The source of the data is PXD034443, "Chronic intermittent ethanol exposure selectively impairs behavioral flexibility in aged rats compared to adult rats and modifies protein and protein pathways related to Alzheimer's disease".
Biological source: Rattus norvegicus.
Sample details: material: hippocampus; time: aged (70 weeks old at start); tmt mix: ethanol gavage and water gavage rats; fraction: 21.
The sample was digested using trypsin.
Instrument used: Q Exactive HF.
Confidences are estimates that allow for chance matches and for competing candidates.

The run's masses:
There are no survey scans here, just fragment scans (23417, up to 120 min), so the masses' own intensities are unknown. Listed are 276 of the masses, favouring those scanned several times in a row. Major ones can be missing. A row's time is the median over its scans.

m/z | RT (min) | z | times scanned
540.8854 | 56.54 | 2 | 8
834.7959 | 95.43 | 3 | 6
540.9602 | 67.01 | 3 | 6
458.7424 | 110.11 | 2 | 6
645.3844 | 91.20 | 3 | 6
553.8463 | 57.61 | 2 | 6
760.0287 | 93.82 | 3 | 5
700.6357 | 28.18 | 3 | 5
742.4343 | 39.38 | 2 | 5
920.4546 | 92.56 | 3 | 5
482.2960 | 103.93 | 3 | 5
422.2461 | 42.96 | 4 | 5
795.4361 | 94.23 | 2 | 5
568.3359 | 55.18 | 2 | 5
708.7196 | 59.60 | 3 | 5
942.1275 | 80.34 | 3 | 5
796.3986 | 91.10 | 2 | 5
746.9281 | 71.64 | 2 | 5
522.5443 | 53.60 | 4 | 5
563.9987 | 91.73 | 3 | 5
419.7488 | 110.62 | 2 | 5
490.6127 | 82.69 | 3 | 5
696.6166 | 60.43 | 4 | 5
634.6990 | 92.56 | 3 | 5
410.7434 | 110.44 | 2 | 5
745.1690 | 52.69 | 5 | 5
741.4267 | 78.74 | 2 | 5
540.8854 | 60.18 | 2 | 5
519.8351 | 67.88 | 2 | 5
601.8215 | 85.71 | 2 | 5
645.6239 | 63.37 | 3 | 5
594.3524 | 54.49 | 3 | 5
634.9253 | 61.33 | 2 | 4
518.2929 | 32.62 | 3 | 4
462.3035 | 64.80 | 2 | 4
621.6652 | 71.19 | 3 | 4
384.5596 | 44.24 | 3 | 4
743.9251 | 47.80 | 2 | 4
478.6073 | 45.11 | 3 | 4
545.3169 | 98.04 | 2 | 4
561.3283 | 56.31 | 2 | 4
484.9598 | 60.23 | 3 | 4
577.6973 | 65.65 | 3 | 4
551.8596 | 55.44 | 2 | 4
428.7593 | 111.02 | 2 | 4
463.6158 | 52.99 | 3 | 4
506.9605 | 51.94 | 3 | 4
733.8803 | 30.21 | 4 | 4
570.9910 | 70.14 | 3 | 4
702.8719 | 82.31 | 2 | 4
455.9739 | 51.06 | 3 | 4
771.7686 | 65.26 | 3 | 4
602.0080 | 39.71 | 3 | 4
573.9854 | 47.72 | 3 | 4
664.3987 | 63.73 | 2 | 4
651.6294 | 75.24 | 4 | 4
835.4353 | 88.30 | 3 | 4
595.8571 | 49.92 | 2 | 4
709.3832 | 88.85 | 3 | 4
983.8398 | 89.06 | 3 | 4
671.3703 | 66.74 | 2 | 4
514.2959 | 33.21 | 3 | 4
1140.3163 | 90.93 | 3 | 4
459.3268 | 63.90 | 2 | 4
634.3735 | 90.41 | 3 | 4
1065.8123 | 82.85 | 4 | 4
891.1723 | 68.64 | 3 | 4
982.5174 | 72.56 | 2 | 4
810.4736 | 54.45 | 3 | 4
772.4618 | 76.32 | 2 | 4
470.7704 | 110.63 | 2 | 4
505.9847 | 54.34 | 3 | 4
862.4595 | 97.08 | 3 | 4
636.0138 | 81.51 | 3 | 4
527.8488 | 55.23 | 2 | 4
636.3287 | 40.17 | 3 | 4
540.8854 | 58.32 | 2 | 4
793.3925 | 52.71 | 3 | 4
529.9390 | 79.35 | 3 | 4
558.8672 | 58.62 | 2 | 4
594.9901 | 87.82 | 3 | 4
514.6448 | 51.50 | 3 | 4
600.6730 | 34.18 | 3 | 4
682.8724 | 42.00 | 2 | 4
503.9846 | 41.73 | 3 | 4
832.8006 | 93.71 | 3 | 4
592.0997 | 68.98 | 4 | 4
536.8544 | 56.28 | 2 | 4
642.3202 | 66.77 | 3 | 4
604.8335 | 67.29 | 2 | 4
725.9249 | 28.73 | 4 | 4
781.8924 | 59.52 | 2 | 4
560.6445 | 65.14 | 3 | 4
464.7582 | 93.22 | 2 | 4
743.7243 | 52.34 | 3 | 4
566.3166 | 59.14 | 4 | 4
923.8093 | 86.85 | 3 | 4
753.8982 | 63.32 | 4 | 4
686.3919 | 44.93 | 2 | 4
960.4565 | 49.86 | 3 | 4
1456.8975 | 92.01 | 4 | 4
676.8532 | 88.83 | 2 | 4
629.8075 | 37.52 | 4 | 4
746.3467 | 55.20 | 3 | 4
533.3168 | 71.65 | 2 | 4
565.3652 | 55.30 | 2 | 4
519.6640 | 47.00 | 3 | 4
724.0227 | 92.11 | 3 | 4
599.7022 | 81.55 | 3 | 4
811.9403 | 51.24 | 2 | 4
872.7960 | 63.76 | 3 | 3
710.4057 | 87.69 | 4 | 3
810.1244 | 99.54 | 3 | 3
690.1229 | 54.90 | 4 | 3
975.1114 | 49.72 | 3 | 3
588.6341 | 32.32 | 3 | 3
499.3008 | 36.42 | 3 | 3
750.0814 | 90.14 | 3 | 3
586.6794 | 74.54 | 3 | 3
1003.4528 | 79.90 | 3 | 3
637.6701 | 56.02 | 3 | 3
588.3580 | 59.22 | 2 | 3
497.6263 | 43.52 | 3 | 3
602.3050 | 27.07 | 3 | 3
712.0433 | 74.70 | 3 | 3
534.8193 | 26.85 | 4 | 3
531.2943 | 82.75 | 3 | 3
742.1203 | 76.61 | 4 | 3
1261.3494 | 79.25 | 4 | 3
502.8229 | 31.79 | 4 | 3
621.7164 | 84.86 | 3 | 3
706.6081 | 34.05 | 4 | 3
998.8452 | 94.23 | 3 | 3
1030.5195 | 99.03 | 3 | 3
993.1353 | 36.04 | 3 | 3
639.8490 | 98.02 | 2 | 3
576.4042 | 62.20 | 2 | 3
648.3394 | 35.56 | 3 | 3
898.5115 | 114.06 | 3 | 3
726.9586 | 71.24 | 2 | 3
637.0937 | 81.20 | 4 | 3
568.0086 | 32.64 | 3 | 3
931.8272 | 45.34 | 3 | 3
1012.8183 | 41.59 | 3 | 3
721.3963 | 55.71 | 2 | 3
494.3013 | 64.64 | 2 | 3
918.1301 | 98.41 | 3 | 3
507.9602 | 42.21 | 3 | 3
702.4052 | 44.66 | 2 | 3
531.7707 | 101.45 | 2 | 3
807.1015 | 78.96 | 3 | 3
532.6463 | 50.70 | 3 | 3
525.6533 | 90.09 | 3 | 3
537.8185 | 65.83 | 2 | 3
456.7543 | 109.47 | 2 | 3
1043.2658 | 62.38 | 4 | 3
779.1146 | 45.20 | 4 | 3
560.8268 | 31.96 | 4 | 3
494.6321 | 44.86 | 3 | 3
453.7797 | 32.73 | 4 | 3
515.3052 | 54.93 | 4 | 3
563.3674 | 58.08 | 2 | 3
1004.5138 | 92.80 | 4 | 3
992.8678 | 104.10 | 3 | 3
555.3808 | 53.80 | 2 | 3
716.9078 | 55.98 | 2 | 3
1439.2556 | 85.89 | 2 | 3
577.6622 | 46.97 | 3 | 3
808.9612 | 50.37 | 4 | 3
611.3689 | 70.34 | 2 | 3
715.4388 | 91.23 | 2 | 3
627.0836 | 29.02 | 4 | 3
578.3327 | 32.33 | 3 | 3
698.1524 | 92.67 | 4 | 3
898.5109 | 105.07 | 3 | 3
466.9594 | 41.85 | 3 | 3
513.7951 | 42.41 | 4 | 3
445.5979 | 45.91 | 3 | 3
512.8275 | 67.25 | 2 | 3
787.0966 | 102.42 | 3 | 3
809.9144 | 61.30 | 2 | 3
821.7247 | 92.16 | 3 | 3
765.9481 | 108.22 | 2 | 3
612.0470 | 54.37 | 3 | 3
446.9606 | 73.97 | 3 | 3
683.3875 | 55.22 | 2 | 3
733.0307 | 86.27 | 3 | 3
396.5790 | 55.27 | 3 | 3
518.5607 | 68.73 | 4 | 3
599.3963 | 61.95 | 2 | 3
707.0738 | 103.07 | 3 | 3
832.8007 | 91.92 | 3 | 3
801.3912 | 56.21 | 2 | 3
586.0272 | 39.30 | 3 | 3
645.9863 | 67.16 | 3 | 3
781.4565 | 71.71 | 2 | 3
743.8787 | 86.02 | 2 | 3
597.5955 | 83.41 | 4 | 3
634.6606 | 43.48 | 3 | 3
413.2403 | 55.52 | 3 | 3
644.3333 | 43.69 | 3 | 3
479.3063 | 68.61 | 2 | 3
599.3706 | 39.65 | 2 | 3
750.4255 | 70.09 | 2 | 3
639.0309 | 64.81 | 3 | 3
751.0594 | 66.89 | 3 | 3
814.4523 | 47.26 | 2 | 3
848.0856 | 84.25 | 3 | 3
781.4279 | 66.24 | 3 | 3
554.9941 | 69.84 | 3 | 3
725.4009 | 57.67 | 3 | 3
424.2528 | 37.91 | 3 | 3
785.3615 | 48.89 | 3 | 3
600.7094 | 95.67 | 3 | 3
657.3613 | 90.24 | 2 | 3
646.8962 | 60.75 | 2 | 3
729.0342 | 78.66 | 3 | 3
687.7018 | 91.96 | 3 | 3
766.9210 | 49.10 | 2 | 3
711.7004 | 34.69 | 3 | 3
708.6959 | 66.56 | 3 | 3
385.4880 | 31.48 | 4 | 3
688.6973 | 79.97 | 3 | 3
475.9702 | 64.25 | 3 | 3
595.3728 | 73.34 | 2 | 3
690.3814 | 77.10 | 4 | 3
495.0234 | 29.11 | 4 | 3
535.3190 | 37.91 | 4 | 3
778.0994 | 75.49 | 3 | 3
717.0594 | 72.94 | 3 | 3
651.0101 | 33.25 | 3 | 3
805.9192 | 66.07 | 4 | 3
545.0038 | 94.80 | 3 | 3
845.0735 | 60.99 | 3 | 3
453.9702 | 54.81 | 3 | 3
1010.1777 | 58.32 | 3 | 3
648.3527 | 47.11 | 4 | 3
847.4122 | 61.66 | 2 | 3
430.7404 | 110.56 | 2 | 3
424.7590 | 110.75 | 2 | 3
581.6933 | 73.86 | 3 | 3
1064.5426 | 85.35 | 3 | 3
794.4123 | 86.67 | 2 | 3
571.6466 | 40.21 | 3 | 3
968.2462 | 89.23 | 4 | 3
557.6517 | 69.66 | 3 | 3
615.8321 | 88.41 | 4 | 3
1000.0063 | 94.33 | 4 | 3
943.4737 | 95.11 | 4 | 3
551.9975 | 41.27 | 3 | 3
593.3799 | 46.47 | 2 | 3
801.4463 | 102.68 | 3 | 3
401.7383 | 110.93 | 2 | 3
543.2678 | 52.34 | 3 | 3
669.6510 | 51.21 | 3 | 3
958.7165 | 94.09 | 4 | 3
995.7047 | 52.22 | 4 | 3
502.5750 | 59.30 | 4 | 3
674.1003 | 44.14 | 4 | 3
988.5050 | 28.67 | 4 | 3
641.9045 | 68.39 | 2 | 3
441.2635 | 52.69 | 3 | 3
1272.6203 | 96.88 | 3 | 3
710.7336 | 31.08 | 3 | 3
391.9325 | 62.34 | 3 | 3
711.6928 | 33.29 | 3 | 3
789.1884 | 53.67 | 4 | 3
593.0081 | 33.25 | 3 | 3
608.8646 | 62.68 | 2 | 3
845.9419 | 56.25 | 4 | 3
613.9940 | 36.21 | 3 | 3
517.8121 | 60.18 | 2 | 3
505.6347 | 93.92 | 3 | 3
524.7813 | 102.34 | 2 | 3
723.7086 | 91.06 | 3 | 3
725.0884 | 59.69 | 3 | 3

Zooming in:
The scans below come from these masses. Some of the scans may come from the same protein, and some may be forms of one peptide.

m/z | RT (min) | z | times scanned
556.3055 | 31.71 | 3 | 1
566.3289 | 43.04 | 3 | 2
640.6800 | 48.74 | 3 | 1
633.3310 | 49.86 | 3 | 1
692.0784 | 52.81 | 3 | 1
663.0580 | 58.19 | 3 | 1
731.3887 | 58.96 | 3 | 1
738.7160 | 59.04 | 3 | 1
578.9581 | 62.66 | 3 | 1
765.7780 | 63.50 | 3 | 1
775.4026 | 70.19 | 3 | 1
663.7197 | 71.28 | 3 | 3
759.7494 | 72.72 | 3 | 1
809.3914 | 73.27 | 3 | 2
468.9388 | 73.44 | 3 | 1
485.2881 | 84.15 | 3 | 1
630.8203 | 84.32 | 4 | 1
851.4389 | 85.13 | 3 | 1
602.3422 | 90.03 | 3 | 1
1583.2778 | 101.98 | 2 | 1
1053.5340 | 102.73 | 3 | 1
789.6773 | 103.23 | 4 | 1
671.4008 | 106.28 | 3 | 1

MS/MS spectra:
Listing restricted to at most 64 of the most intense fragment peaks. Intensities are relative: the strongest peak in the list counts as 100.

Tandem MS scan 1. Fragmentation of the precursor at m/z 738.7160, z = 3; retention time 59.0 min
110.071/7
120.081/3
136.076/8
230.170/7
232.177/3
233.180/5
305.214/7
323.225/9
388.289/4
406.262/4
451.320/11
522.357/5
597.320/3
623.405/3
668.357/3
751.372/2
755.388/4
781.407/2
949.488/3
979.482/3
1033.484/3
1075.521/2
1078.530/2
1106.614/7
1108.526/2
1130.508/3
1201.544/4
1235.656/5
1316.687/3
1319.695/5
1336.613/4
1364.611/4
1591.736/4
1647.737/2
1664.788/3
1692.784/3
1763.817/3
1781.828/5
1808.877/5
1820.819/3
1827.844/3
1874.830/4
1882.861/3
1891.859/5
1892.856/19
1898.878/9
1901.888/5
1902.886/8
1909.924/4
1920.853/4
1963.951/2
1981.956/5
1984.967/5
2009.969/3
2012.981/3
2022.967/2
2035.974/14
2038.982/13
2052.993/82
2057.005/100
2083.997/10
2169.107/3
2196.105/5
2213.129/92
Peptide call: [TMTpro]-TAC[Carbamidomethyl]NVEEAYINTAK[TMTpro] with a sodium ion in place of a proton (+21.982 Da) (unlocalised)
How sure: 40%
Protein: a variant or close relative of Ras-related protein Rab-2A (Rab2a, P05712), if the peptide is right
Ion assignments: 136.076 -> immonium Y | 305.214 -> intact tag | 406.262 -> b1 | 451.320 -> y1 | 522.357 -> y2 | 623.405 -> y3 | 751.372 -> b4 | 979.482 -> b6 | 1130.508 -> b7 | 1201.544 -> b8 | 1235.656 -> y8 | 1336.613 -> a9 | 1364.611 -> b9 | 1591.736 -> b11 | 1664.788 -> a12 | 1692.784 -> b12 | 1763.817 -> b13 | 1808.877 -> y13

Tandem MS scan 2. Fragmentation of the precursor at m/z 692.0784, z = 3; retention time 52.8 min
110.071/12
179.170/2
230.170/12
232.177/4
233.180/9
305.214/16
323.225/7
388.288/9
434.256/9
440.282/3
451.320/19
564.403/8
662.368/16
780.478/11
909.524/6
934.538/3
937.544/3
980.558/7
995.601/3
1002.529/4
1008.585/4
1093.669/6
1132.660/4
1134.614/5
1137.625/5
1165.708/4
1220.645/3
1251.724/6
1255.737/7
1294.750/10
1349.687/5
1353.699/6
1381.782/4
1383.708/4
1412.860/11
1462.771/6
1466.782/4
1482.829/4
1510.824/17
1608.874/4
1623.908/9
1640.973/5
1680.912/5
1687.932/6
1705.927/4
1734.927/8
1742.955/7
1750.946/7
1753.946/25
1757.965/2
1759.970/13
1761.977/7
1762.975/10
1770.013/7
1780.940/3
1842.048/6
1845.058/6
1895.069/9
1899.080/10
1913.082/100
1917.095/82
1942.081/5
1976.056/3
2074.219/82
Peptide call: [TMTpro]-ELDK[TMTpro]AESEIK[TMTpro]
How sure: 99%
Protein: RAB GTPase activating protein 1 (Rabgap1, D3ZX42)
Ion assignments: 305.214 -> intact tag | 434.256 -> b1 | 451.320 -> y1 | 564.403 -> y2 | 662.368 -> b3 | 780.478 -> y4 | 909.524 -> y5 | 980.558 -> y6 | 1165.708 -> b5 | 1294.750 -> b6 | 1381.782 -> b7 | 1412.860 -> y7 | 1482.829 -> a8 | 1510.824 -> b8 | 1623.908 -> b9 | 1640.973 -> y9 | 2074.219 -> p

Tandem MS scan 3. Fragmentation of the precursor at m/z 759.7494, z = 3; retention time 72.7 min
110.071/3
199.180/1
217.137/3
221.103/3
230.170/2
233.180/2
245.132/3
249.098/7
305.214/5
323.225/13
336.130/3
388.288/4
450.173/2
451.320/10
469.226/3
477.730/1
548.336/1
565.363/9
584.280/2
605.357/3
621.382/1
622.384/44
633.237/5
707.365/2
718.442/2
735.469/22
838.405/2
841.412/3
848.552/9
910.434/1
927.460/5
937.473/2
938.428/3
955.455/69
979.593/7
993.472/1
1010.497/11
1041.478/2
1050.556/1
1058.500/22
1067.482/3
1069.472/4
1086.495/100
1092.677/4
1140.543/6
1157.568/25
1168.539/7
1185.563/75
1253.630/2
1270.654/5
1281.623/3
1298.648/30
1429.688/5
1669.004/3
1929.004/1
Peptide call: [TMTpro]-QHSN[Ammonia-loss]SNMVIMLIGNK[TMTpro]
How sure: 35%
Close rivals: [TMTpro]-QHSNSN[Ammonia-loss]MVIMLIGNK[TMTpro], probability 20%; [TMTpro]-Q[Ammonia-loss]HSNSNMVIMLIGNK[TMTpro], probability 10%
Localization is not certain.
Protein: Ras-related protein Rab-2A (Rab2a, P05712), if the peptide is right
Ion assignments for the first candidate: 110.071 -> immonium H | 217.137 -> IM-CO internal | 245.132 -> IM internal | 305.214 -> intact tag | 451.320 -> y1 | 469.226 -> b6-H2O^2 | 548.336 -> y2-NH3 | 565.363 -> y2 | 584.280 -> b8-H2O^2 | 605.357 -> y3-NH3 | 622.384 -> y3 | 718.442 -> y4-NH3 | 735.469 -> y4 | 841.412 -> b5 | 848.552 -> y5 | 927.460 -> a6 | 938.428 -> b6-NH3 | 955.455 -> b6 | 979.593 -> y6 | 1058.500 -> a7 | 1069.472 -> b7-NH3 | 1086.495 -> b7 | 1092.677 -> y7 | 1157.568 -> a8 | 1168.539 -> b8-NH3 | 1185.563 -> b8 | 1270.654 -> a9 | 1281.623 -> b9-NH3 | 1298.648 -> b9 | 1429.688 -> b10

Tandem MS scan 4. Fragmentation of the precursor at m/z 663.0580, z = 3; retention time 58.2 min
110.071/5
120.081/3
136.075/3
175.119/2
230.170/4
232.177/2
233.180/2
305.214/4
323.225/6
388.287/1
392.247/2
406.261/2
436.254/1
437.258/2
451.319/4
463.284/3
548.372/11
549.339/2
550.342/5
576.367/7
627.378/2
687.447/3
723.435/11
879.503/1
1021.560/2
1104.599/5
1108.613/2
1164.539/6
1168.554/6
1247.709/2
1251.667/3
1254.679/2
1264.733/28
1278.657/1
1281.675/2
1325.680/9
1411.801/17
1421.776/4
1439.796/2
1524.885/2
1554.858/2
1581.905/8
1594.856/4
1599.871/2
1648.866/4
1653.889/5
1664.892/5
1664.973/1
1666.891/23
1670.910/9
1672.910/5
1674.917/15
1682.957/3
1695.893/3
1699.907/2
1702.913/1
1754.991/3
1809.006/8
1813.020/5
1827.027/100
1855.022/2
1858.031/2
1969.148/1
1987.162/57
Peptide call: [TMTpro]-TGIFPSNYVRPK[TMTpro]
How sure: 99%
Protein: Intersectin 2 (Itsn2, A0A8I6A8K6)
Ion assignments: 120.081 -> immonium F | 136.075 -> immonium Y | 305.214 -> intact tag | 406.261 -> b1 | 451.319 -> y1 | 463.284 -> b2 | 548.372 -> y2 | 576.367 -> b3 | 687.447 -> y3-NH3 | 723.435 -> b4 | 1021.560 -> b7 | 1247.709 -> y8-NH3 | 1264.733 -> y8 | 1411.801 -> y9 | 1421.776 -> b10-H2O | 1439.796 -> b10 | 1524.885 -> y10 | 1581.905 -> y11 | 1987.162 -> p

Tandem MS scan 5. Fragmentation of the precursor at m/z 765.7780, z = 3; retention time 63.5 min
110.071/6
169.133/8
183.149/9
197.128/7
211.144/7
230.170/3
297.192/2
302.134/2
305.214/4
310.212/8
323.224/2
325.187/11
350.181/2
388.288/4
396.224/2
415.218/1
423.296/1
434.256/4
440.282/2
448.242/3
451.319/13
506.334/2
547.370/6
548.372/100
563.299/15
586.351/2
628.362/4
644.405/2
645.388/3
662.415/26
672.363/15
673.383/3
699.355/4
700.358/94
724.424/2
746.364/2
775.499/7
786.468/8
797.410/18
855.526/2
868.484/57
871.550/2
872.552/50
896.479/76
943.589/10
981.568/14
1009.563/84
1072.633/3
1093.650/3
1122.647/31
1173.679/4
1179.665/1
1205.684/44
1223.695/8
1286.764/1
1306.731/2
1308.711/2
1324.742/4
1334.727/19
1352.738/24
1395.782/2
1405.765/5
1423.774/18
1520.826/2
Peptide call: [TMTpro]-EEHPVLLTEAPLNPK[TMTpro]
How sure: 99%
Protein: Actin, cytoplasmic 2 (Actg1, P63259) (or a close relative)
Ion assignments: 110.071 -> immonium H | 169.133 -> PV-CO internal | 183.149 -> PL-CO internal | 197.128 -> PV internal | 211.144 -> PL internal | 302.134 -> TEA internal | 305.214 -> intact tag | 310.212 -> PVL internal | 325.187 -> PLN internal | 396.224 -> APLN internal | 415.218 -> LTEA internal | 423.296 -> PVLL internal | 434.256 -> b1 | 451.319 -> y1 | 548.372 -> y2 | 563.299 -> b2 | 644.405 -> y3-H2O | 645.388 -> y3-NH3 | 662.415 -> y3 | 672.363 -> a3 | 700.358 -> b3 | 775.499 -> y4 | 797.410 -> b4 | 855.526 -> y5-NH3 | 868.484 -> a5 | 872.552 -> y5 | 896.479 -> b5 | 943.589 -> y6 | 981.568 -> a6 | 1009.563 -> b6 | 1072.633 -> y7 | 1122.647 -> b7 | 1173.679 -> y8 | 1205.684 -> b8-H2O | 1223.695 -> b8 | 1286.764 -> y9 | 1324.742 -> a9 | 1334.727 -> b9-H2O | 1352.738 -> b9 | 1395.782 -> a10 | 1405.765 -> b10-H2O | 1423.774 -> b10 | 1520.826 -> b11

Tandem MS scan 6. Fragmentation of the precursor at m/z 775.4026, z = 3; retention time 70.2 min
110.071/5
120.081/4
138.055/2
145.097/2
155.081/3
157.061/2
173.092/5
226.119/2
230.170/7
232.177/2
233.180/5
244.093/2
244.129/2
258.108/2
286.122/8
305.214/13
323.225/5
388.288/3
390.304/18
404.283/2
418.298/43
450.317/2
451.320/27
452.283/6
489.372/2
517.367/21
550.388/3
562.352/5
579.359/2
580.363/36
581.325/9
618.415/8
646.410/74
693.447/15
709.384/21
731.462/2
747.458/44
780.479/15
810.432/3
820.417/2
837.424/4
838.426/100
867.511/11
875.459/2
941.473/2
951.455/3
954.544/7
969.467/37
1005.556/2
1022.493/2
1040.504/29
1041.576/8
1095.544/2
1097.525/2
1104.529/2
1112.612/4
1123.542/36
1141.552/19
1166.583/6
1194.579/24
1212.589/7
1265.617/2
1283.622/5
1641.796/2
Peptide call: [TMTpro]-FEQEMATAASSSSLEK[TMTpro]
How sure: 99%
Protein: Actin, cytoplasmic 2 (Actg1, P63259) (or a close relative)
Ion assignments: 120.081 -> immonium F | 145.097 -> AT-CO internal | 155.081 -> AT-H2O internal | 173.092 -> AT internal | 226.119 -> ATA-H2O internal | 244.129 -> ATA internal | 258.108 -> EQ internal | 305.214 -> intact tag | 451.320 -> y1 | 452.283 -> b1 | 562.352 -> y2-H2O | 580.363 -> y2 | 581.325 -> b2 | 693.447 -> y3 | 709.384 -> b3 | 780.479 -> y4 | 810.432 -> a4 | 820.417 -> b4-H2O | 838.426 -> b4 | 867.511 -> y5 | 941.473 -> a5 | 951.455 -> b5-H2O | 954.544 -> y6 | 969.467 -> b5 | 1022.493 -> b6-H2O | 1040.504 -> b6 | 1041.576 -> y7 | 1112.612 -> y8 | 1123.542 -> b7-H2O | 1141.552 -> b7 | 1194.579 -> b8-H2O | 1212.589 -> b8 | 1265.617 -> b9-H2O | 1283.622 -> b9

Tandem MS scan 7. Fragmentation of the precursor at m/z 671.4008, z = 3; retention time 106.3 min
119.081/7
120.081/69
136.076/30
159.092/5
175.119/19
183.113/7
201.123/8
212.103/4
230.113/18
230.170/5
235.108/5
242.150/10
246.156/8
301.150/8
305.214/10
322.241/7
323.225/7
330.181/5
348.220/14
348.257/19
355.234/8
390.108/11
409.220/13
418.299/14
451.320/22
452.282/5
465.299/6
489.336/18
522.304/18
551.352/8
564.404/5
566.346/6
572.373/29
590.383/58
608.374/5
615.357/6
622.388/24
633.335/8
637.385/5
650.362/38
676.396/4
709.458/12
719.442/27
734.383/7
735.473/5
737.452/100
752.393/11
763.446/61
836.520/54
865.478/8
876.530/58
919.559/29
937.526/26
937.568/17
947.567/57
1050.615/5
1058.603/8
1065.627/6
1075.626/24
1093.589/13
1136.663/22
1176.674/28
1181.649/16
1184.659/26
Peptide call: [TMTpro]-LATFVTQALIQLYAR
How sure: 99%
Protein: Exportin 7 (Xpo7, F1LQM9)
Ion assignments: 120.081 -> immonium F | 136.076 -> immonium Y | 175.119 -> y1 | 183.113 -> VT-H2O internal | 201.123 -> VT internal | 212.103 -> TQ-H2O internal | 230.113 -> TQ internal | 235.108 -> YA internal | 242.150 -> IQ internal | 246.156 -> y2 | 301.150 -> TQA internal | 305.214 -> intact tag | 355.234 -> LIQ internal | 409.220 -> y3 | 418.299 -> b1 | 489.336 -> b2 | 522.304 -> y4 | 572.373 -> b3-H2O | 590.383 -> b3 | 633.335 -> y5-NH3 | 650.362 -> y5 | 709.458 -> a4 | 719.442 -> b4-H2O | 737.452 -> b4 | 763.446 -> y6 | 836.520 -> b5 | 876.530 -> y7 | 919.559 -> b6-H2O | 937.568 -> b6 | 947.567 -> y8 | 1058.603 -> y9-NH3 | 1065.627 -> b7 | 1075.626 -> y9 | 1136.663 -> b8 | 1176.674 -> y10

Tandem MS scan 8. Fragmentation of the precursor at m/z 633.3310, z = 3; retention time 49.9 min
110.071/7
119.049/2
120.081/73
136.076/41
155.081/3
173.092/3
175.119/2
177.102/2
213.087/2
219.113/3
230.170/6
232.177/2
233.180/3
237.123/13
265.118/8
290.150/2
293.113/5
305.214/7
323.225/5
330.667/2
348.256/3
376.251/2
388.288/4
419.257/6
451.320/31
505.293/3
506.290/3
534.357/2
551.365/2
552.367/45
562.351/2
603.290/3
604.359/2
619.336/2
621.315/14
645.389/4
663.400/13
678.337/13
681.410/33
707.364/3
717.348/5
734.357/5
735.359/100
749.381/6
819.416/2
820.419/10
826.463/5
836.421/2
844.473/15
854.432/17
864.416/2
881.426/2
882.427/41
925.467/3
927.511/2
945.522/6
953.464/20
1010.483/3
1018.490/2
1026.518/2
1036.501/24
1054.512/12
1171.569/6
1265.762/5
Peptide call: [TMTpro]-NSDGGFATYETK[TMTpro]
How sure: 99%
Protein: Lanosterol synthase (Lss, P48450)
Ion assignments: 120.081 -> immonium F | 136.076 -> immonium Y | 155.081 -> AT-H2O internal | 173.092 -> AT internal | 219.113 -> FA internal | 237.123 -> TY-CO internal | 265.118 -> TY internal | 293.113 -> YE internal | 305.214 -> intact tag | 419.257 -> b1 | 451.320 -> y1 | 506.290 -> b2 | 534.357 -> y2-H2O | 552.367 -> y2 | 621.315 -> b3 | 663.400 -> y3-H2O | 678.337 -> b4 | 681.410 -> y3 | 707.364 -> a5 | 717.348 -> b5-H2O | 735.359 -> b5 | 826.463 -> y4-H2O | 844.473 -> y4 | 854.432 -> a6 | 864.416 -> b6-H2O | 882.427 -> b6 | 925.467 -> a7 | 927.511 -> y5-H2O | 945.522 -> y5 | 953.464 -> b7 | 1026.518 -> a8 | 1036.501 -> b8-H2O | 1054.512 -> b8

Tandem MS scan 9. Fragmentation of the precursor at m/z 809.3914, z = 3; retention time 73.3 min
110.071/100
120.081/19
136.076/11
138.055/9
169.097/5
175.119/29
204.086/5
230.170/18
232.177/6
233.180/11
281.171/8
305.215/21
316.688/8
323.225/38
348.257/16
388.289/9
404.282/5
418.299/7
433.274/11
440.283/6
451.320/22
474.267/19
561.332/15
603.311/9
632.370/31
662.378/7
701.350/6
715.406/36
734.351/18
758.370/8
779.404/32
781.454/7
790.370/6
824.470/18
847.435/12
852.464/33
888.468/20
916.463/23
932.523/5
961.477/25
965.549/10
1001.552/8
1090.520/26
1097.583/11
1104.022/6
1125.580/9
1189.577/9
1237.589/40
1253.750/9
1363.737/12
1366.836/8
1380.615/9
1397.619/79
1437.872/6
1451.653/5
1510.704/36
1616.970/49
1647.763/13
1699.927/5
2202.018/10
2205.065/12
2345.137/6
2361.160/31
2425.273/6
Peptide call: [TMTpro]-QQAM[Oxidation]HLC[Carbamidomethyl]FENLMEGIER
How sure: 99%
Protein: Exportin 7 (Xpo7, F1LQM9)
Ion assignments: 110.071 -> immonium H | 120.081 -> immonium F | 175.119 -> y1 | 305.215 -> intact tag | 433.274 -> b1 | 474.267 -> y4 | 561.332 -> b2 | 603.311 -> y5 | 632.370 -> b3 | 715.406 -> b4-CH4SO | 734.351 -> y6 | 779.404 -> b4 | 790.370 -> b10^2 | 847.435 -> y7 | 852.464 -> b5-CH4SO | 888.468 -> a5 | 916.463 -> b5 | 961.477 -> y8 | 965.549 -> b6-CH4SO | 1090.520 -> y9 | 1125.580 -> b7-CH4SO | 1189.577 -> b7 | 1237.589 -> y10 | 1397.619 -> y11 | 1510.704 -> y12 | 1647.763 -> y13

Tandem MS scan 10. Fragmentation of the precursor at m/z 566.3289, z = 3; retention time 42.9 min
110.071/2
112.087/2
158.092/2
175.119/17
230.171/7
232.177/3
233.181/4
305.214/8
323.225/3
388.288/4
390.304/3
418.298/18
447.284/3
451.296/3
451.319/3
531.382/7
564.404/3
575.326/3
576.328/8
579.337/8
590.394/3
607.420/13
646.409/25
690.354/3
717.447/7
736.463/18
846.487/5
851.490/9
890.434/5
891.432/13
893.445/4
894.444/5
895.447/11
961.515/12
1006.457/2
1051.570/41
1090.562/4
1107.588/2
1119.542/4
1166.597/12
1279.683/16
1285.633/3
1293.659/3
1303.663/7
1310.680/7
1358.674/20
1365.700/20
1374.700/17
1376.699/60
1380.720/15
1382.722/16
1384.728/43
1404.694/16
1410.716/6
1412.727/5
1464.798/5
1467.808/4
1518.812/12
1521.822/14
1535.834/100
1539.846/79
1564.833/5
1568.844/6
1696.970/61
Peptide call: [TMTpro]-LIDAEDEK[TMTpro]R
How sure: 99%
Protein: RAB GTPase activating protein 1 (Rabgap1, D3ZX42)
Ion assignments: 112.087 -> immonium R-NH3 | 158.092 -> y1-NH3 | 175.119 -> y1 | 305.214 -> intact tag | 390.304 -> a1 | 418.298 -> b1 | 531.382 -> b2 | 590.394 -> y2-NH3 | 607.420 -> y2 | 646.409 -> b3 | 717.447 -> b4 | 736.463 -> y3 | 846.487 -> b5 | 851.490 -> y4 | 961.515 -> b6 | 1051.570 -> y6 | 1090.562 -> b7 | 1166.597 -> y7 | 1279.683 -> y8 | 1696.970 -> p

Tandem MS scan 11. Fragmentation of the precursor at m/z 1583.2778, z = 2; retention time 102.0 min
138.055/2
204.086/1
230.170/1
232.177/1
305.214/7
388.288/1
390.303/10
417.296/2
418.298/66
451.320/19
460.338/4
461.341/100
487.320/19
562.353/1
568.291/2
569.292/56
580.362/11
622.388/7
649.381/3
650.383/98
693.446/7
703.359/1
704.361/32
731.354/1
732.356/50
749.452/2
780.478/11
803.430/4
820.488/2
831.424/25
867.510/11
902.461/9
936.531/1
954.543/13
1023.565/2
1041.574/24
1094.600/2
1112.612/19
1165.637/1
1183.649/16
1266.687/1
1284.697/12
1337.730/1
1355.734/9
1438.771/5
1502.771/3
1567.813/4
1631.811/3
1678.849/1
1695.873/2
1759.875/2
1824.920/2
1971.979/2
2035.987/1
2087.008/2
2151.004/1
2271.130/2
Against scan 6, this peptide measures about 841.36 Da heavier. The peaks in common include that scan's y1, y2, y3, y4, y5, y6, y7 and y8.
Peptide call: [TMTpro]-LC[Trioxidation]YVALDFEQEM[Oxidation]ATAASSSSLEK[TMTpro]
How sure: 90%
Protein: Actin, cytoplasmic 2 (Actg1, P63259) (or a close relative)
Ion assignments: 305.214 -> intact tag | 390.303 -> a1 | 418.298 -> b1 | 451.320 -> y1 | 562.353 -> y2-H2O | 569.292 -> b2 | 580.362 -> y2 | 693.446 -> y3 | 704.361 -> a3 | 732.356 -> b3 | 780.478 -> y4 | 803.430 -> a4 | 831.424 -> b4 | 867.510 -> y5 | 902.461 -> b5 | 936.531 -> y6-H2O | 954.543 -> y6 | 1023.565 -> y7-H2O | 1041.574 -> y7 | 1094.600 -> y8-H2O | 1112.612 -> y8 | 1165.637 -> y9-H2O | 1183.649 -> y9 | 1266.687 -> y10-H2O | 1284.697 -> y10 | 1337.730 -> y11-H2O | 1355.734 -> y11 | 1438.771 -> y12-CH4SO | 1502.771 -> y12 | 1567.813 -> y13-CH4SO | 1631.811 -> y13 | 1695.873 -> y14-CH4SO | 1759.875 -> y14 | 1824.920 -> y15-CH4SO | 1971.979 -> y16-CH4SO | 2035.987 -> y16 | 2087.008 -> y17-CH4SO | 2151.004 -> y17 | 2271.130 -> y19-CH4SO

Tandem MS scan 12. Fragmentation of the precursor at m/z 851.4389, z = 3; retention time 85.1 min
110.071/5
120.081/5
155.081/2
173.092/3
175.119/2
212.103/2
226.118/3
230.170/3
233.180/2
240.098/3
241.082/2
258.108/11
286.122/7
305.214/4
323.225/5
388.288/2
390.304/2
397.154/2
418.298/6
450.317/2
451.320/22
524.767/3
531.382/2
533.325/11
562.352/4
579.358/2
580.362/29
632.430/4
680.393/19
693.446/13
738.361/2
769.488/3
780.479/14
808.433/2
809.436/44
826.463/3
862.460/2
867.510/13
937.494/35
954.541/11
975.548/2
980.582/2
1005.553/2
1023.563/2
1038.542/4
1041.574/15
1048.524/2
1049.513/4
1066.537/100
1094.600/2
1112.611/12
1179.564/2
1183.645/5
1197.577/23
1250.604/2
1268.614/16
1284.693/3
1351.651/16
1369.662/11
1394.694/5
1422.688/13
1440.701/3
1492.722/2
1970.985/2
Against scan 6, this peptide measures about 228.11 Da heavier. Shared peaks include that scan's y1, y2, y3, y4, y5, y6, y7 and y8. Shifted by that mass: that scan's b1 to 680.393 (b3 here), b2 to 809.436 (b4 here), b3 to 937.494 (b5 here), b4 to 1066.537 (b6 here), b5 to 1197.577 (b7 here).
Peptide call: [TMTpro]-LDFEQEMATAASSSSLEK[TMTpro]
How sure: 99%
Protein: Actin, cytoplasmic 2 (Actg1, P63259) (or a close relative)
Ion assignments: 120.081 -> immonium F | 155.081 -> AT-H2O internal | 173.092 -> AT internal | 240.098 -> EQ-H2O internal | 258.108 -> EQ internal | 305.214 -> intact tag | 390.304 -> a1 | 418.298 -> b1 | 451.320 -> y1 | 533.325 -> b2 | 562.352 -> y2-H2O | 580.362 -> y2 | 680.393 -> b3 | 693.446 -> y3 | 780.479 -> y4 | 809.436 -> b4 | 867.510 -> y5 | 937.494 -> b5 | 954.541 -> y6 | 1023.563 -> y7-H2O | 1038.542 -> a6 | 1041.574 -> y7 | 1048.524 -> b6-H2O | 1049.513 -> b6-NH3 | 1066.537 -> b6 | 1094.600 -> y8-H2O | 1112.611 -> y8 | 1179.564 -> b7-H2O | 1183.645 -> y9 | 1197.577 -> b7 | 1250.604 -> b8-H2O | 1268.614 -> b8 | 1284.693 -> y10 | 1351.651 -> b9-H2O | 1369.662 -> b9 | 1422.688 -> b10-H2O | 1440.701 -> b10

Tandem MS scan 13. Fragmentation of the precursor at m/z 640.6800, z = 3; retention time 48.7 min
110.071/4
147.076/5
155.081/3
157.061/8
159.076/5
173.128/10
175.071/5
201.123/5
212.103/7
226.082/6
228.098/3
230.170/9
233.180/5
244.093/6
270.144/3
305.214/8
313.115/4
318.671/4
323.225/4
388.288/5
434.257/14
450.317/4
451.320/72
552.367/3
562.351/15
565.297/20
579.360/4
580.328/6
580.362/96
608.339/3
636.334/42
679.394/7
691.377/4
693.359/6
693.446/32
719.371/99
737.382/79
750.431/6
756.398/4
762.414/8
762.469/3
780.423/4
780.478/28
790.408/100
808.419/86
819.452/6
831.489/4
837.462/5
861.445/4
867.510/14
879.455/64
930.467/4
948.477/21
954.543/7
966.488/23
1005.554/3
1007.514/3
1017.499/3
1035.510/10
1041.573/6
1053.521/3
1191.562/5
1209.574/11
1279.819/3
Relative to scan 6, this peptide measures about 404.17 Da lighter. The peaks in common include that scan's y1, y2, y3, y4, y5, y6 and y7. Moved by the same mass: scan 6's b4 to 434.257 (b1 here), b5 to 565.297 (b2 here), b6 to 636.334 (b3 here), b7 to 737.382 (b4 here), b8 to 808.419 (b5 here).
Peptide call: [TMTpro]-EMATAASSSSLEK[TMTpro]
How sure: 99%
Protein: Actin, cytoplasmic 2 (Actg1, P63259) (or a close relative)
Ion assignments: 147.076 -> SS-CO internal | 157.061 -> SS-H2O internal | 159.076 -> AS internal | 173.128 -> SL-CO internal | 175.071 -> SS internal | 201.123 -> SL internal | 305.214 -> intact tag | 434.257 -> b1 | 451.320 -> y1 | 562.351 -> y2-H2O | 565.297 -> b2 | 580.362 -> y2 | 608.339 -> a3 | 636.334 -> b3 | 693.446 -> y3 | 719.371 -> b4-H2O | 737.382 -> b4 | 762.469 -> y4-H2O | 780.423 -> a5 | 780.478 -> y4 | 790.408 -> b5-H2O | 808.419 -> b5 | 861.445 -> b6-H2O | 867.510 -> y5 | 879.455 -> b6 | 948.477 -> b7-H2O | 954.543 -> y6 | 966.488 -> b7 | 1035.510 -> b8-H2O | 1041.573 -> y7 | 1053.521 -> b8 | 1209.574 -> b10-H2O

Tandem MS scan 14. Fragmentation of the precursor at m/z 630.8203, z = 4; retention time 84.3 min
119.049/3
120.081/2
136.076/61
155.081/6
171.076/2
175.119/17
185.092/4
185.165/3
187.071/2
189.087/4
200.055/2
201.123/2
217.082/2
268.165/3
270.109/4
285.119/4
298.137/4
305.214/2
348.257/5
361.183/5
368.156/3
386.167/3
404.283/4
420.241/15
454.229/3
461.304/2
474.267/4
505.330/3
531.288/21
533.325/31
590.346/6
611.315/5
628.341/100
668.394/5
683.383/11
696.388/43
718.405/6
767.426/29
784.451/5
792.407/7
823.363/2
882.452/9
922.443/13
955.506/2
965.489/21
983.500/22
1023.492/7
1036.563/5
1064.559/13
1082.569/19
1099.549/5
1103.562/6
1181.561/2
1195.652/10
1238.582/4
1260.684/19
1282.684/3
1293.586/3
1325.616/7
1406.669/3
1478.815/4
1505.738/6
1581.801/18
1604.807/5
Peptide call: [TMTpro]-DLYAN[Deamidated]TVLSGGTTMYPGIADR
How sure: 99%
Protein: Actin, cytoplasmic 2 (Actg1, P63259) (or a close relative)
Ion assignments: 136.076 -> immonium Y | 155.081 -> PG internal | 175.119 -> y1 | 187.071 -> AN[Deamidated] internal | 189.087 -> N[Deamidated]T-CO internal | 201.123 -> TV internal | 217.082 -> N[Deamidated]T internal | 268.165 -> PGI internal | 305.214 -> intact tag | 361.183 -> y3 | 420.241 -> b1 | 454.229 -> PGIAD internal | 474.267 -> y4 | 505.330 -> a2 | 531.288 -> y5 | 533.325 -> b2 | 611.315 -> y6-NH3 | 628.341 -> y6 | 668.394 -> a3 | 696.388 -> b3 | 767.426 -> b4 | 882.452 -> b5 | 922.443 -> y8 | 955.506 -> a6 | 965.489 -> b6-H2O | 983.500 -> b6 | 1023.492 -> y9 | 1064.559 -> b7-H2O | 1082.569 -> b7 | 1181.561 -> y11 | 1195.652 -> b8 | 1238.582 -> y12 | 1282.684 -> b9 | 1325.616 -> y13 | 1581.801 -> b13-NH3

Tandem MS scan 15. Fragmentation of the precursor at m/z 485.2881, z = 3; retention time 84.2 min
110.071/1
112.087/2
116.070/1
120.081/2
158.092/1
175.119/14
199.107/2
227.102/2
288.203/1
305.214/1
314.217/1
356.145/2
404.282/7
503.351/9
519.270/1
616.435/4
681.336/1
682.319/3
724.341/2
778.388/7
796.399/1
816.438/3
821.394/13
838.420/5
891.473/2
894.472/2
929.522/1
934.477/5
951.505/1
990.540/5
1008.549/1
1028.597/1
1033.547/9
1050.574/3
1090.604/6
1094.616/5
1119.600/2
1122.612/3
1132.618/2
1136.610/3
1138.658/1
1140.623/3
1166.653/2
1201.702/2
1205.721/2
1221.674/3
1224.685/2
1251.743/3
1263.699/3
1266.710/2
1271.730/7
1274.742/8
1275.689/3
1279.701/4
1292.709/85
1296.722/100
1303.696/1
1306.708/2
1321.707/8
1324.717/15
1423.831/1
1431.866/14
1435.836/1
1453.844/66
Peptide call: no confident match

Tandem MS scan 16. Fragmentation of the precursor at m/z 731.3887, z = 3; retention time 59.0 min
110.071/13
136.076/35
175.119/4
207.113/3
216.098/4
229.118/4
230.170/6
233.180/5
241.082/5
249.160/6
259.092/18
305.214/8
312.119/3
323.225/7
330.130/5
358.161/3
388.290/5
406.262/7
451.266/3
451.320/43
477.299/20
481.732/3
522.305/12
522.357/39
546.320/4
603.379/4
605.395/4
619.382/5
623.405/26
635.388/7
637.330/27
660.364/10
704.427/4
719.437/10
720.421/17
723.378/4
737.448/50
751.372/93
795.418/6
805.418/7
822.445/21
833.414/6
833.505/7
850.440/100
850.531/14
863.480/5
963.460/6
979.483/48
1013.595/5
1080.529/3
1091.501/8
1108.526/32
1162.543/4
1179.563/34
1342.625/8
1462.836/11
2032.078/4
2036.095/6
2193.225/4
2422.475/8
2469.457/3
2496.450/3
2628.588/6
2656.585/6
Peptide call: [TMTpro]-TAC[Carbamidomethyl]NVEEAYINTAK[TMTpro]
How sure: 99%
Protein: a variant or close relative of Ras-related protein Rab-2A (Rab2a, P05712)
Ion assignments: 136.076 -> immonium Y | 216.098 -> NT internal | 229.118 -> VE internal | 241.082 -> EE-H2O internal | 259.092 -> EE internal | 305.214 -> intact tag | 312.119 -> EEA-H2O internal | 330.130 -> EEA internal | 358.161 -> VEE internal | 406.262 -> b1 | 451.320 -> y1 | 477.299 -> b2 | 522.357 -> y2 | 605.395 -> y3-H2O | 623.405 -> y3 | 637.330 -> b3 | 719.437 -> y4-H2O | 720.421 -> y4-NH3 | 723.378 -> a4 | 737.448 -> y4 | 751.372 -> b4 | 822.445 -> a5 | 833.414 -> b5-NH3 | 833.505 -> y5-NH3 | 850.440 -> b5 | 850.531 -> y5 | 979.483 -> b6 | 1013.595 -> y6 | 1080.529 -> a7 | 1091.501 -> b7-NH3 | 1108.526 -> b7 | 1162.543 -> b8-NH3 | 1179.563 -> b8 | 1342.625 -> b9

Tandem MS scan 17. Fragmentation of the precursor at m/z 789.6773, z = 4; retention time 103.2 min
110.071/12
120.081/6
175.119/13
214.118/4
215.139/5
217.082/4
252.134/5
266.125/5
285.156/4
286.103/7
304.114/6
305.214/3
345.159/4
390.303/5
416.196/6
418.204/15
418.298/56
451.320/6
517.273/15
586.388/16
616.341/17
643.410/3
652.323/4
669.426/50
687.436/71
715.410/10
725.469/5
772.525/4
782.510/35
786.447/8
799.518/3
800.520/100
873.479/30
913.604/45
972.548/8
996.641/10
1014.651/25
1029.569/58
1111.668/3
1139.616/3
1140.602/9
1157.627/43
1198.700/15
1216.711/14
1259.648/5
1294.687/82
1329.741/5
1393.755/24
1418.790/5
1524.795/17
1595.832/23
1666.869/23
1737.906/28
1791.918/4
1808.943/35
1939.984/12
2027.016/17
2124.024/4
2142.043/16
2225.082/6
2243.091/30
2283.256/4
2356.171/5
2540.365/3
Peptide call: [TMTpro]-IPATLITDSMAAAAMVHQGVSAVVVGADR
How sure: 99%
Protein: Methylthioribose-1-phosphate isomerase (Mri1, Q5HZE4)
Ion assignments: 110.071 -> immonium H | 175.119 -> y1 | 214.118 -> AAA internal | 215.139 -> TL internal | 217.082 -> TD internal | 266.125 -> HQ internal | 285.156 -> QGV internal | 286.103 -> TDS-H2O internal | 304.114 -> TDS internal | 305.214 -> intact tag | 345.159 -> MAAA internal | 390.303 -> a1 | 418.204 -> y4 | 418.298 -> b1 | 517.273 -> y5 | 586.388 -> b3 | 616.341 -> y6 | 669.426 -> b4-H2O | 687.436 -> b4 | 715.410 -> y7 | 772.525 -> a5 | 782.510 -> b5-H2O | 786.447 -> y8 | 800.520 -> b5 | 873.479 -> y9 | 913.604 -> b6 | 972.548 -> y10 | 996.641 -> b7-H2O | 1014.651 -> b7 | 1029.569 -> y11 | 1111.668 -> b8-H2O | 1139.616 -> y12-H2O | 1140.602 -> y12-NH3 | 1157.627 -> y12 | 1198.700 -> b9-H2O | 1216.711 -> b9 | 1294.687 -> y13 | 1329.741 -> b10-H2O | 1393.755 -> y14 | 1418.790 -> b11 | 1524.795 -> y15 | 1595.832 -> y16 | 1666.869 -> y17 | 1737.906 -> y18 | 1791.918 -> y19-NH3 | 1808.943 -> y19 | 1939.984 -> y20 | 2027.016 -> y21 | 2124.024 -> y22-H2O | 2142.043 -> y22 | 2225.082 -> y23-H2O | 2243.091 -> y23 | 2356.171 -> y24 | 2540.365 -> b23

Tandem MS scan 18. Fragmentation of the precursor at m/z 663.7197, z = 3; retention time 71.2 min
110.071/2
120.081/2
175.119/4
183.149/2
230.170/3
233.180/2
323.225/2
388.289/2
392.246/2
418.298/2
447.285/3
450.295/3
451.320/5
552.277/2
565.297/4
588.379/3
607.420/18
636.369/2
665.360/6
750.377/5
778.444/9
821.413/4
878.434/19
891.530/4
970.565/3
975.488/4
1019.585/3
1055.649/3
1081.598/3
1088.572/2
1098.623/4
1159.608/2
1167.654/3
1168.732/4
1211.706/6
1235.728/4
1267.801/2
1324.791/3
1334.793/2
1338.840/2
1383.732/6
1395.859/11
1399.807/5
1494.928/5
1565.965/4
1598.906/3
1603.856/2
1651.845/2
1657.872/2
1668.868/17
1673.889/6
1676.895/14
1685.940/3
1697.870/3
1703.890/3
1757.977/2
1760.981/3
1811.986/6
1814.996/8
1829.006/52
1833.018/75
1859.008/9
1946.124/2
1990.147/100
Peptide call: [TMTpro]-SC[Carbamidomethyl]LLLQFTDK[TMTpro]R
How sure: 90%
Protein: Ras-related protein Rab-2A (Rab2a, P05712)
Ion assignments: 120.081 -> immonium F | 175.119 -> y1 | 392.246 -> b1 | 552.277 -> b2 | 607.420 -> y2 | 665.360 -> b3 | 778.444 -> b4 | 891.530 -> b5 | 970.565 -> y5 | 1019.585 -> b6 | 1081.598 -> y6-NH3 | 1098.623 -> y6 | 1211.706 -> y7 | 1324.791 -> y8

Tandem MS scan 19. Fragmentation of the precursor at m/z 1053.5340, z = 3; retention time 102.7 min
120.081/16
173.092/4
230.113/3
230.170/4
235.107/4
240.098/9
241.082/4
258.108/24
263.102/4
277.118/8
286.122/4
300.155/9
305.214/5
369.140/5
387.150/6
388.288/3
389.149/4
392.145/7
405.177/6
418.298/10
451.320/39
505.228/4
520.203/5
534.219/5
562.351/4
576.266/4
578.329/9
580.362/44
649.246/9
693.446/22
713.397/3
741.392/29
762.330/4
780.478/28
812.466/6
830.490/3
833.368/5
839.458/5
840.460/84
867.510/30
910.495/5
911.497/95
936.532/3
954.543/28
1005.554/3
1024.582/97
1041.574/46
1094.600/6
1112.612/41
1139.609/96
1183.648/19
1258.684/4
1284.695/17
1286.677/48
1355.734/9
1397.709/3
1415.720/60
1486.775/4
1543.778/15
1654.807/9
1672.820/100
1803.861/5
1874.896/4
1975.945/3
Against scan 12, this peptide measures about 606.29 Da heavier. Recurring here: that scan's y3, y4, y5, y6, y7, y8, y9 and y10. Shifted by that mass: scan 12's b2 to 1139.609 (b7 here), b3 to 1286.677 (b8 here), b4 to 1415.720 (b9 here), b5 to 1543.778 (b10 here), b6 to 1672.820 (b11 here).
Peptide call: [TMTpro]-LC[Carbamidomethyl]YVALDFEQEMATAASSSSLEK[TMTpro]
How sure: 99%
Protein: Actin, cytoplasmic 2 (Actg1, P63259) (or a close relative)
Ion assignments: 120.081 -> immonium F | 173.092 -> AT internal | 230.113 -> AAS internal | 235.107 -> DF-CO internal | 240.098 -> EQ-H2O internal | 258.108 -> EQ internal | 263.102 -> DF internal | 277.118 -> FE internal | 300.155 -> ALD internal | 305.214 -> intact tag | 369.140 -> EQE-H2O internal | 387.150 -> EQE internal | 389.149 -> QEM internal | 392.145 -> DFE internal | 405.177 -> FEQ internal | 418.298 -> b1 | 451.320 -> y1 | 505.228 -> LDFE internal | 520.203 -> DFEQ internal | 534.219 -> FEQE internal | 562.351 -> y2-H2O | 578.329 -> b2 | 580.362 -> y2 | 693.446 -> y3 | 713.397 -> a3 | 741.392 -> b3 | 780.478 -> y4 | 812.466 -> a4 | 840.460 -> b4 | 867.510 -> y5 | 911.497 -> b5 | 936.532 -> y6-H2O | 954.543 -> y6 | 1024.582 -> b6 | 1041.574 -> y7 | 1094.600 -> y8-H2O | 1112.612 -> y8 | 1139.609 -> b7 | 1183.648 -> y9 | 1258.684 -> a8 | 1284.695 -> y10 | 1286.677 -> b8 | 1355.734 -> y11 | 1397.709 -> b9-H2O | 1415.720 -> b9 | 1486.775 -> y12 | 1543.778 -> b10 | 1654.807 -> b11-H2O | 1672.820 -> b11 | 1803.861 -> b12 | 1874.896 -> b13 | 1975.945 -> b14

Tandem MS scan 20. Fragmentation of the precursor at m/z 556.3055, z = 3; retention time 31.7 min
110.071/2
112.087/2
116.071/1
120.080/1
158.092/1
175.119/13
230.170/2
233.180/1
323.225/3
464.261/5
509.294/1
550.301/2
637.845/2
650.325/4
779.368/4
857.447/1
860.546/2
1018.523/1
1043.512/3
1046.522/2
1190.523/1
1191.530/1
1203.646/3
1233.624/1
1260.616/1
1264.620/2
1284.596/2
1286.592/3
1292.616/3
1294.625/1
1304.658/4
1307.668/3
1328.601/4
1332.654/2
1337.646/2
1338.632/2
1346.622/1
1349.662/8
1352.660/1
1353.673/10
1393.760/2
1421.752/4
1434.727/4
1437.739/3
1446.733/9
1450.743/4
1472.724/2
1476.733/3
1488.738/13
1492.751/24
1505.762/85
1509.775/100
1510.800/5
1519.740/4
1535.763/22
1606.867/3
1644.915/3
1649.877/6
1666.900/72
Peptide call: [TMTpro]-K[TMTpro]EEGEAFAR, carrying a sodium ion in place of a proton (+21.982 Da) at an undetermined site
How sure: 40%
Protein: Ras-related protein Rab-2A (Rab2a, P05712), if the peptide is right
Ion assignments: 112.087 -> immonium R-NH3 | 120.080 -> immonium F | 158.092 -> y1-NH3 | 175.119 -> y1 | 464.261 -> y4 | 509.294 -> b3^2 | 550.301 -> p-H2O^3 | 637.845 -> b6^2 | 650.325 -> y6 | 1203.646 -> b5 | 1393.760 -> a7 | 1421.752 -> b7 | 1666.900 -> p

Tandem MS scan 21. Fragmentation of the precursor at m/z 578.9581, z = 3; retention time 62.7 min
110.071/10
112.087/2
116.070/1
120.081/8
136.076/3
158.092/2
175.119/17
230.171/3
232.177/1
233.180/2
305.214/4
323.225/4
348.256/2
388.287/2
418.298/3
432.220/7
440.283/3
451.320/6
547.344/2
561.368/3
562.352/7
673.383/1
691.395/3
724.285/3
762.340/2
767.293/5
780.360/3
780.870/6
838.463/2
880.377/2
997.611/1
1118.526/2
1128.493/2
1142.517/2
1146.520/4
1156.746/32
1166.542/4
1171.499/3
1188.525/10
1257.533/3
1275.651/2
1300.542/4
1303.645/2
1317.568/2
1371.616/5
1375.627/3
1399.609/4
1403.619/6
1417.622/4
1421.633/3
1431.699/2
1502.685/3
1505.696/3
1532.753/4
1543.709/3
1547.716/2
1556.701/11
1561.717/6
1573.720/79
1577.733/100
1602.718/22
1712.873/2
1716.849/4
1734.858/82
Peptide call: no peptide assigned

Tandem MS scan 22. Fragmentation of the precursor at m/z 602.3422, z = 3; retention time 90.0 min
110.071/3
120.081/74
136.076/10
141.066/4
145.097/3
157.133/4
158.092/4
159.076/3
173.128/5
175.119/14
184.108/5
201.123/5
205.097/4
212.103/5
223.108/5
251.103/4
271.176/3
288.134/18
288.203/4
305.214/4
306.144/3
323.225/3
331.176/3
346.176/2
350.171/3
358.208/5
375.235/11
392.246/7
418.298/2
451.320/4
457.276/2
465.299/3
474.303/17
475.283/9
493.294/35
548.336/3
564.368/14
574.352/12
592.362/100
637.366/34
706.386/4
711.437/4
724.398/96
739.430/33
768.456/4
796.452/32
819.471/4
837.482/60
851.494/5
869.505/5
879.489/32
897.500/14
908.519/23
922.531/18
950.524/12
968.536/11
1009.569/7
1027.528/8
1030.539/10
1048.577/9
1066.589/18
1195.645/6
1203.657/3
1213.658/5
Peptide call: [TMTpro]-STVFGTALSYVSLR
How sure: 99%
Protein: Lanosterol synthase (Lss, P48450)
Ion assignments: 120.081 -> immonium F | 136.076 -> immonium Y | 141.066 -> GT-H2O internal | 158.092 -> y1-NH3 | 159.076 -> GT internal | 173.128 -> TV-CO internal | 175.119 -> y1 | 201.123 -> TV internal | 205.097 -> FG internal | 223.108 -> SY-CO internal | 251.103 -> SY internal | 271.176 -> y2-NH3 | 288.134 -> FGT-H2O internal | 288.203 -> y2 | 305.214 -> intact tag | 306.144 -> FGT internal | 350.171 -> SYV internal | 358.208 -> y3-NH3 | 375.235 -> y3 | 392.246 -> b1 | 457.276 -> y4-NH3 | 465.299 -> a2 | 474.303 -> y4 | 475.283 -> b2-H2O | 493.294 -> b2 | 564.368 -> a3 | 574.352 -> b3-H2O | 592.362 -> b3 | 637.366 -> y5 | 706.386 -> y6-H2O | 711.437 -> a4 | 724.398 -> y6 | 739.430 -> b4 | 768.456 -> a5 | 796.452 -> b5 | 819.471 -> y7-H2O | 837.482 -> y7 | 869.505 -> a6 | 879.489 -> b6-H2O | 897.500 -> b6 | 908.519 -> y8 | 950.524 -> b7-H2O | 968.536 -> b7 | 1009.569 -> y9 | 1048.577 -> y10-H2O | 1066.589 -> y10 | 1195.645 -> y11-H2O | 1213.658 -> y11

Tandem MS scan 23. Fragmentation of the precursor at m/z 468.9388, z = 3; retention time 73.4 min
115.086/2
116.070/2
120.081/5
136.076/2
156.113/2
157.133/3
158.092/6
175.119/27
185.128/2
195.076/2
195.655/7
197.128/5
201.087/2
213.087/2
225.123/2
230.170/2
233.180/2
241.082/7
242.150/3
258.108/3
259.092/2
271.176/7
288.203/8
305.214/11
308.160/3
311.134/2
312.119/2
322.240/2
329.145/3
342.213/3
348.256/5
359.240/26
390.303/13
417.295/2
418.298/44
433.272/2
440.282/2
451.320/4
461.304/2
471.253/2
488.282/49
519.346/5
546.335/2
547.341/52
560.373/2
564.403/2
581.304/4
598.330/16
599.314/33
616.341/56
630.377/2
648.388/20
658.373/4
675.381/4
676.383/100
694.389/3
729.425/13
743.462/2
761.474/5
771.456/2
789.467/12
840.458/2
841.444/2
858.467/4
Peptide call: [TMTpro]-IEELQEALR
How sure: 99%
Protein: Protein Hook homolog 3 (Hook3, A0A8I5ZWS4)
Ion assignments: 157.133 -> AL-CO internal | 158.092 -> y1-NH3 | 175.119 -> y1 | 185.128 -> AL internal | 201.087 -> EA internal | 241.082 -> EE-H2O internal | 242.150 -> LQ internal | 258.108 -> QE internal | 259.092 -> EE internal | 271.176 -> y2-NH3 | 288.203 -> y2 | 305.214 -> intact tag | 311.134 -> QEA-H2O internal | 329.145 -> QEA internal | 342.213 -> y3-NH3 | 359.240 -> y3 | 390.303 -> a1 | 418.298 -> b1 | 471.253 -> y4-NH3 | 488.282 -> y4 | 519.346 -> a2 | 547.341 -> b2 | 598.330 -> y5-H2O | 599.314 -> y5-NH3 | 616.341 -> y5 | 648.388 -> a3 | 658.373 -> b3-H2O | 676.383 -> b3 | 729.425 -> y6 | 761.474 -> a4 | 771.456 -> b4-H2O | 789.467 -> b4 | 840.458 -> y7-H2O | 841.444 -> y7-NH3 | 858.467 -> y7

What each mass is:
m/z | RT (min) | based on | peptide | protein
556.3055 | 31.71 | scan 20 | [TMTpro]-K[TMTpro]EEGEAFAR with a sodium ion in place of a proton (+21.982 Da); the site is not settled (only a guess) | Rab2a, if the peptide is right
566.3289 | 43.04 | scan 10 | [TMTpro]-LIDAEDEK[TMTpro]R | Rabgap1
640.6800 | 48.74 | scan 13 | [TMTpro]-EMATAASSSSLEK[TMTpro] | Actg1 (or a close relative)
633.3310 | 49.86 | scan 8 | [TMTpro]-NSDGGFATYETK[TMTpro] | Lss
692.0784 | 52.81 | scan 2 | [TMTpro]-ELDK[TMTpro]AESEIK[TMTpro] | Rabgap1
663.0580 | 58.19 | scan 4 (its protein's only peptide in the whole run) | [TMTpro]-TGIFPSNYVRPK[TMTpro] | Itsn2 (rests on one peptide)
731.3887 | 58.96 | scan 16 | [TMTpro]-TAC[Carbamidomethyl]NVEEAYINTAK[TMTpro] | a variant or close relative of Rab2a
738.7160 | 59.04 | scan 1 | [TMTpro]-TAC[Carbamidomethyl]NVEEAYINTAK[TMTpro] + a sodium ion in place of a proton (+21.982 Da) (site open) (only a guess) | a variant or close relative of Rab2a, if the peptide is right
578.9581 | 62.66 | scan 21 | unassigned | -
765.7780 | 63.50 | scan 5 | [TMTpro]-EEHPVLLTEAPLNPK[TMTpro] | Actg1 (or a close relative)
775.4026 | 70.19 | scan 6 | [TMTpro]-FEQEMATAASSSSLEK[TMTpro] | Actg1 (or a close relative)
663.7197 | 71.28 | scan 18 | [TMTpro]-SC[Carbamidomethyl]LLLQFTDK[TMTpro]R | Rab2a
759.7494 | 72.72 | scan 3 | [TMTpro]-QHSN[Ammonia-loss]SNMVIMLIGNK[TMTpro] (only a guess) | Rab2a, if the peptide is right
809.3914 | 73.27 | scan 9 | [TMTpro]-QQAM[Oxidation]HLC[Carbamidomethyl]FENLMEGIER | Xpo7
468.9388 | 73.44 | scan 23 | [TMTpro]-IEELQEALR | Hook3
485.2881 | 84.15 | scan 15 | unassigned | -
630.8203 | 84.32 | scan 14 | [TMTpro]-DLYAN[Deamidated]TVLSGGTTMYPGIADR | Actg1 (or a close relative)
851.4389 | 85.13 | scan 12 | [TMTpro]-LDFEQEMATAASSSSLEK[TMTpro] | Actg1 (or a close relative)
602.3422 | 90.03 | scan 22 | [TMTpro]-STVFGTALSYVSLR | Lss
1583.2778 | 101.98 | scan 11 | [TMTpro]-LC[Trioxidation]YVALDFEQEM[Oxidation]ATAASSSSLEK[TMTpro] | Actg1 (or a close relative)
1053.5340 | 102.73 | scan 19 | [TMTpro]-LC[Carbamidomethyl]YVALDFEQEMATAASSSSLEK[TMTpro] | Actg1 (or a close relative)
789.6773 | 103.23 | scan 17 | [TMTpro]-IPATLITDSMAAAAMVHQGVSAVVVGADR | Mri1
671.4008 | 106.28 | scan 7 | [TMTpro]-LATFVTQALIQLYAR | Xpo7

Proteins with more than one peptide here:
- Scans 2 and 10: 2 peptides of RAB GTPase activating protein 1 (Rabgap1, D3ZX42). These scans cover residues 891-899 and 915-924 of its 1065 residues.
- Scans 5, 6, 11, 12, 13, 14 and 19: 6 peptides of Actin, cytoplasmic 2 (Actg1, P63259). These scans cover residues 99-113, 216-238 and 292-312 of its 375 residues. Each could also come from a close relative.
- Scans 7 and 9: 2 peptides of Exportin 7 (Xpo7, F1LQM9). These scans cover residues 101-115 and 1033-1049 of its 1088 residues.
- Scans 8 and 22: 2 peptides of Lanosterol synthase (Lss, P48450). These scans cover residues 150-163 and 496-507 of its 733 residues.
- Scans 16 and 18: 2 peptides of Ras-related protein Rab-2A (Rab2a, P05712) or of its close relatives. Scans 1, 3 and 20 may belong here too.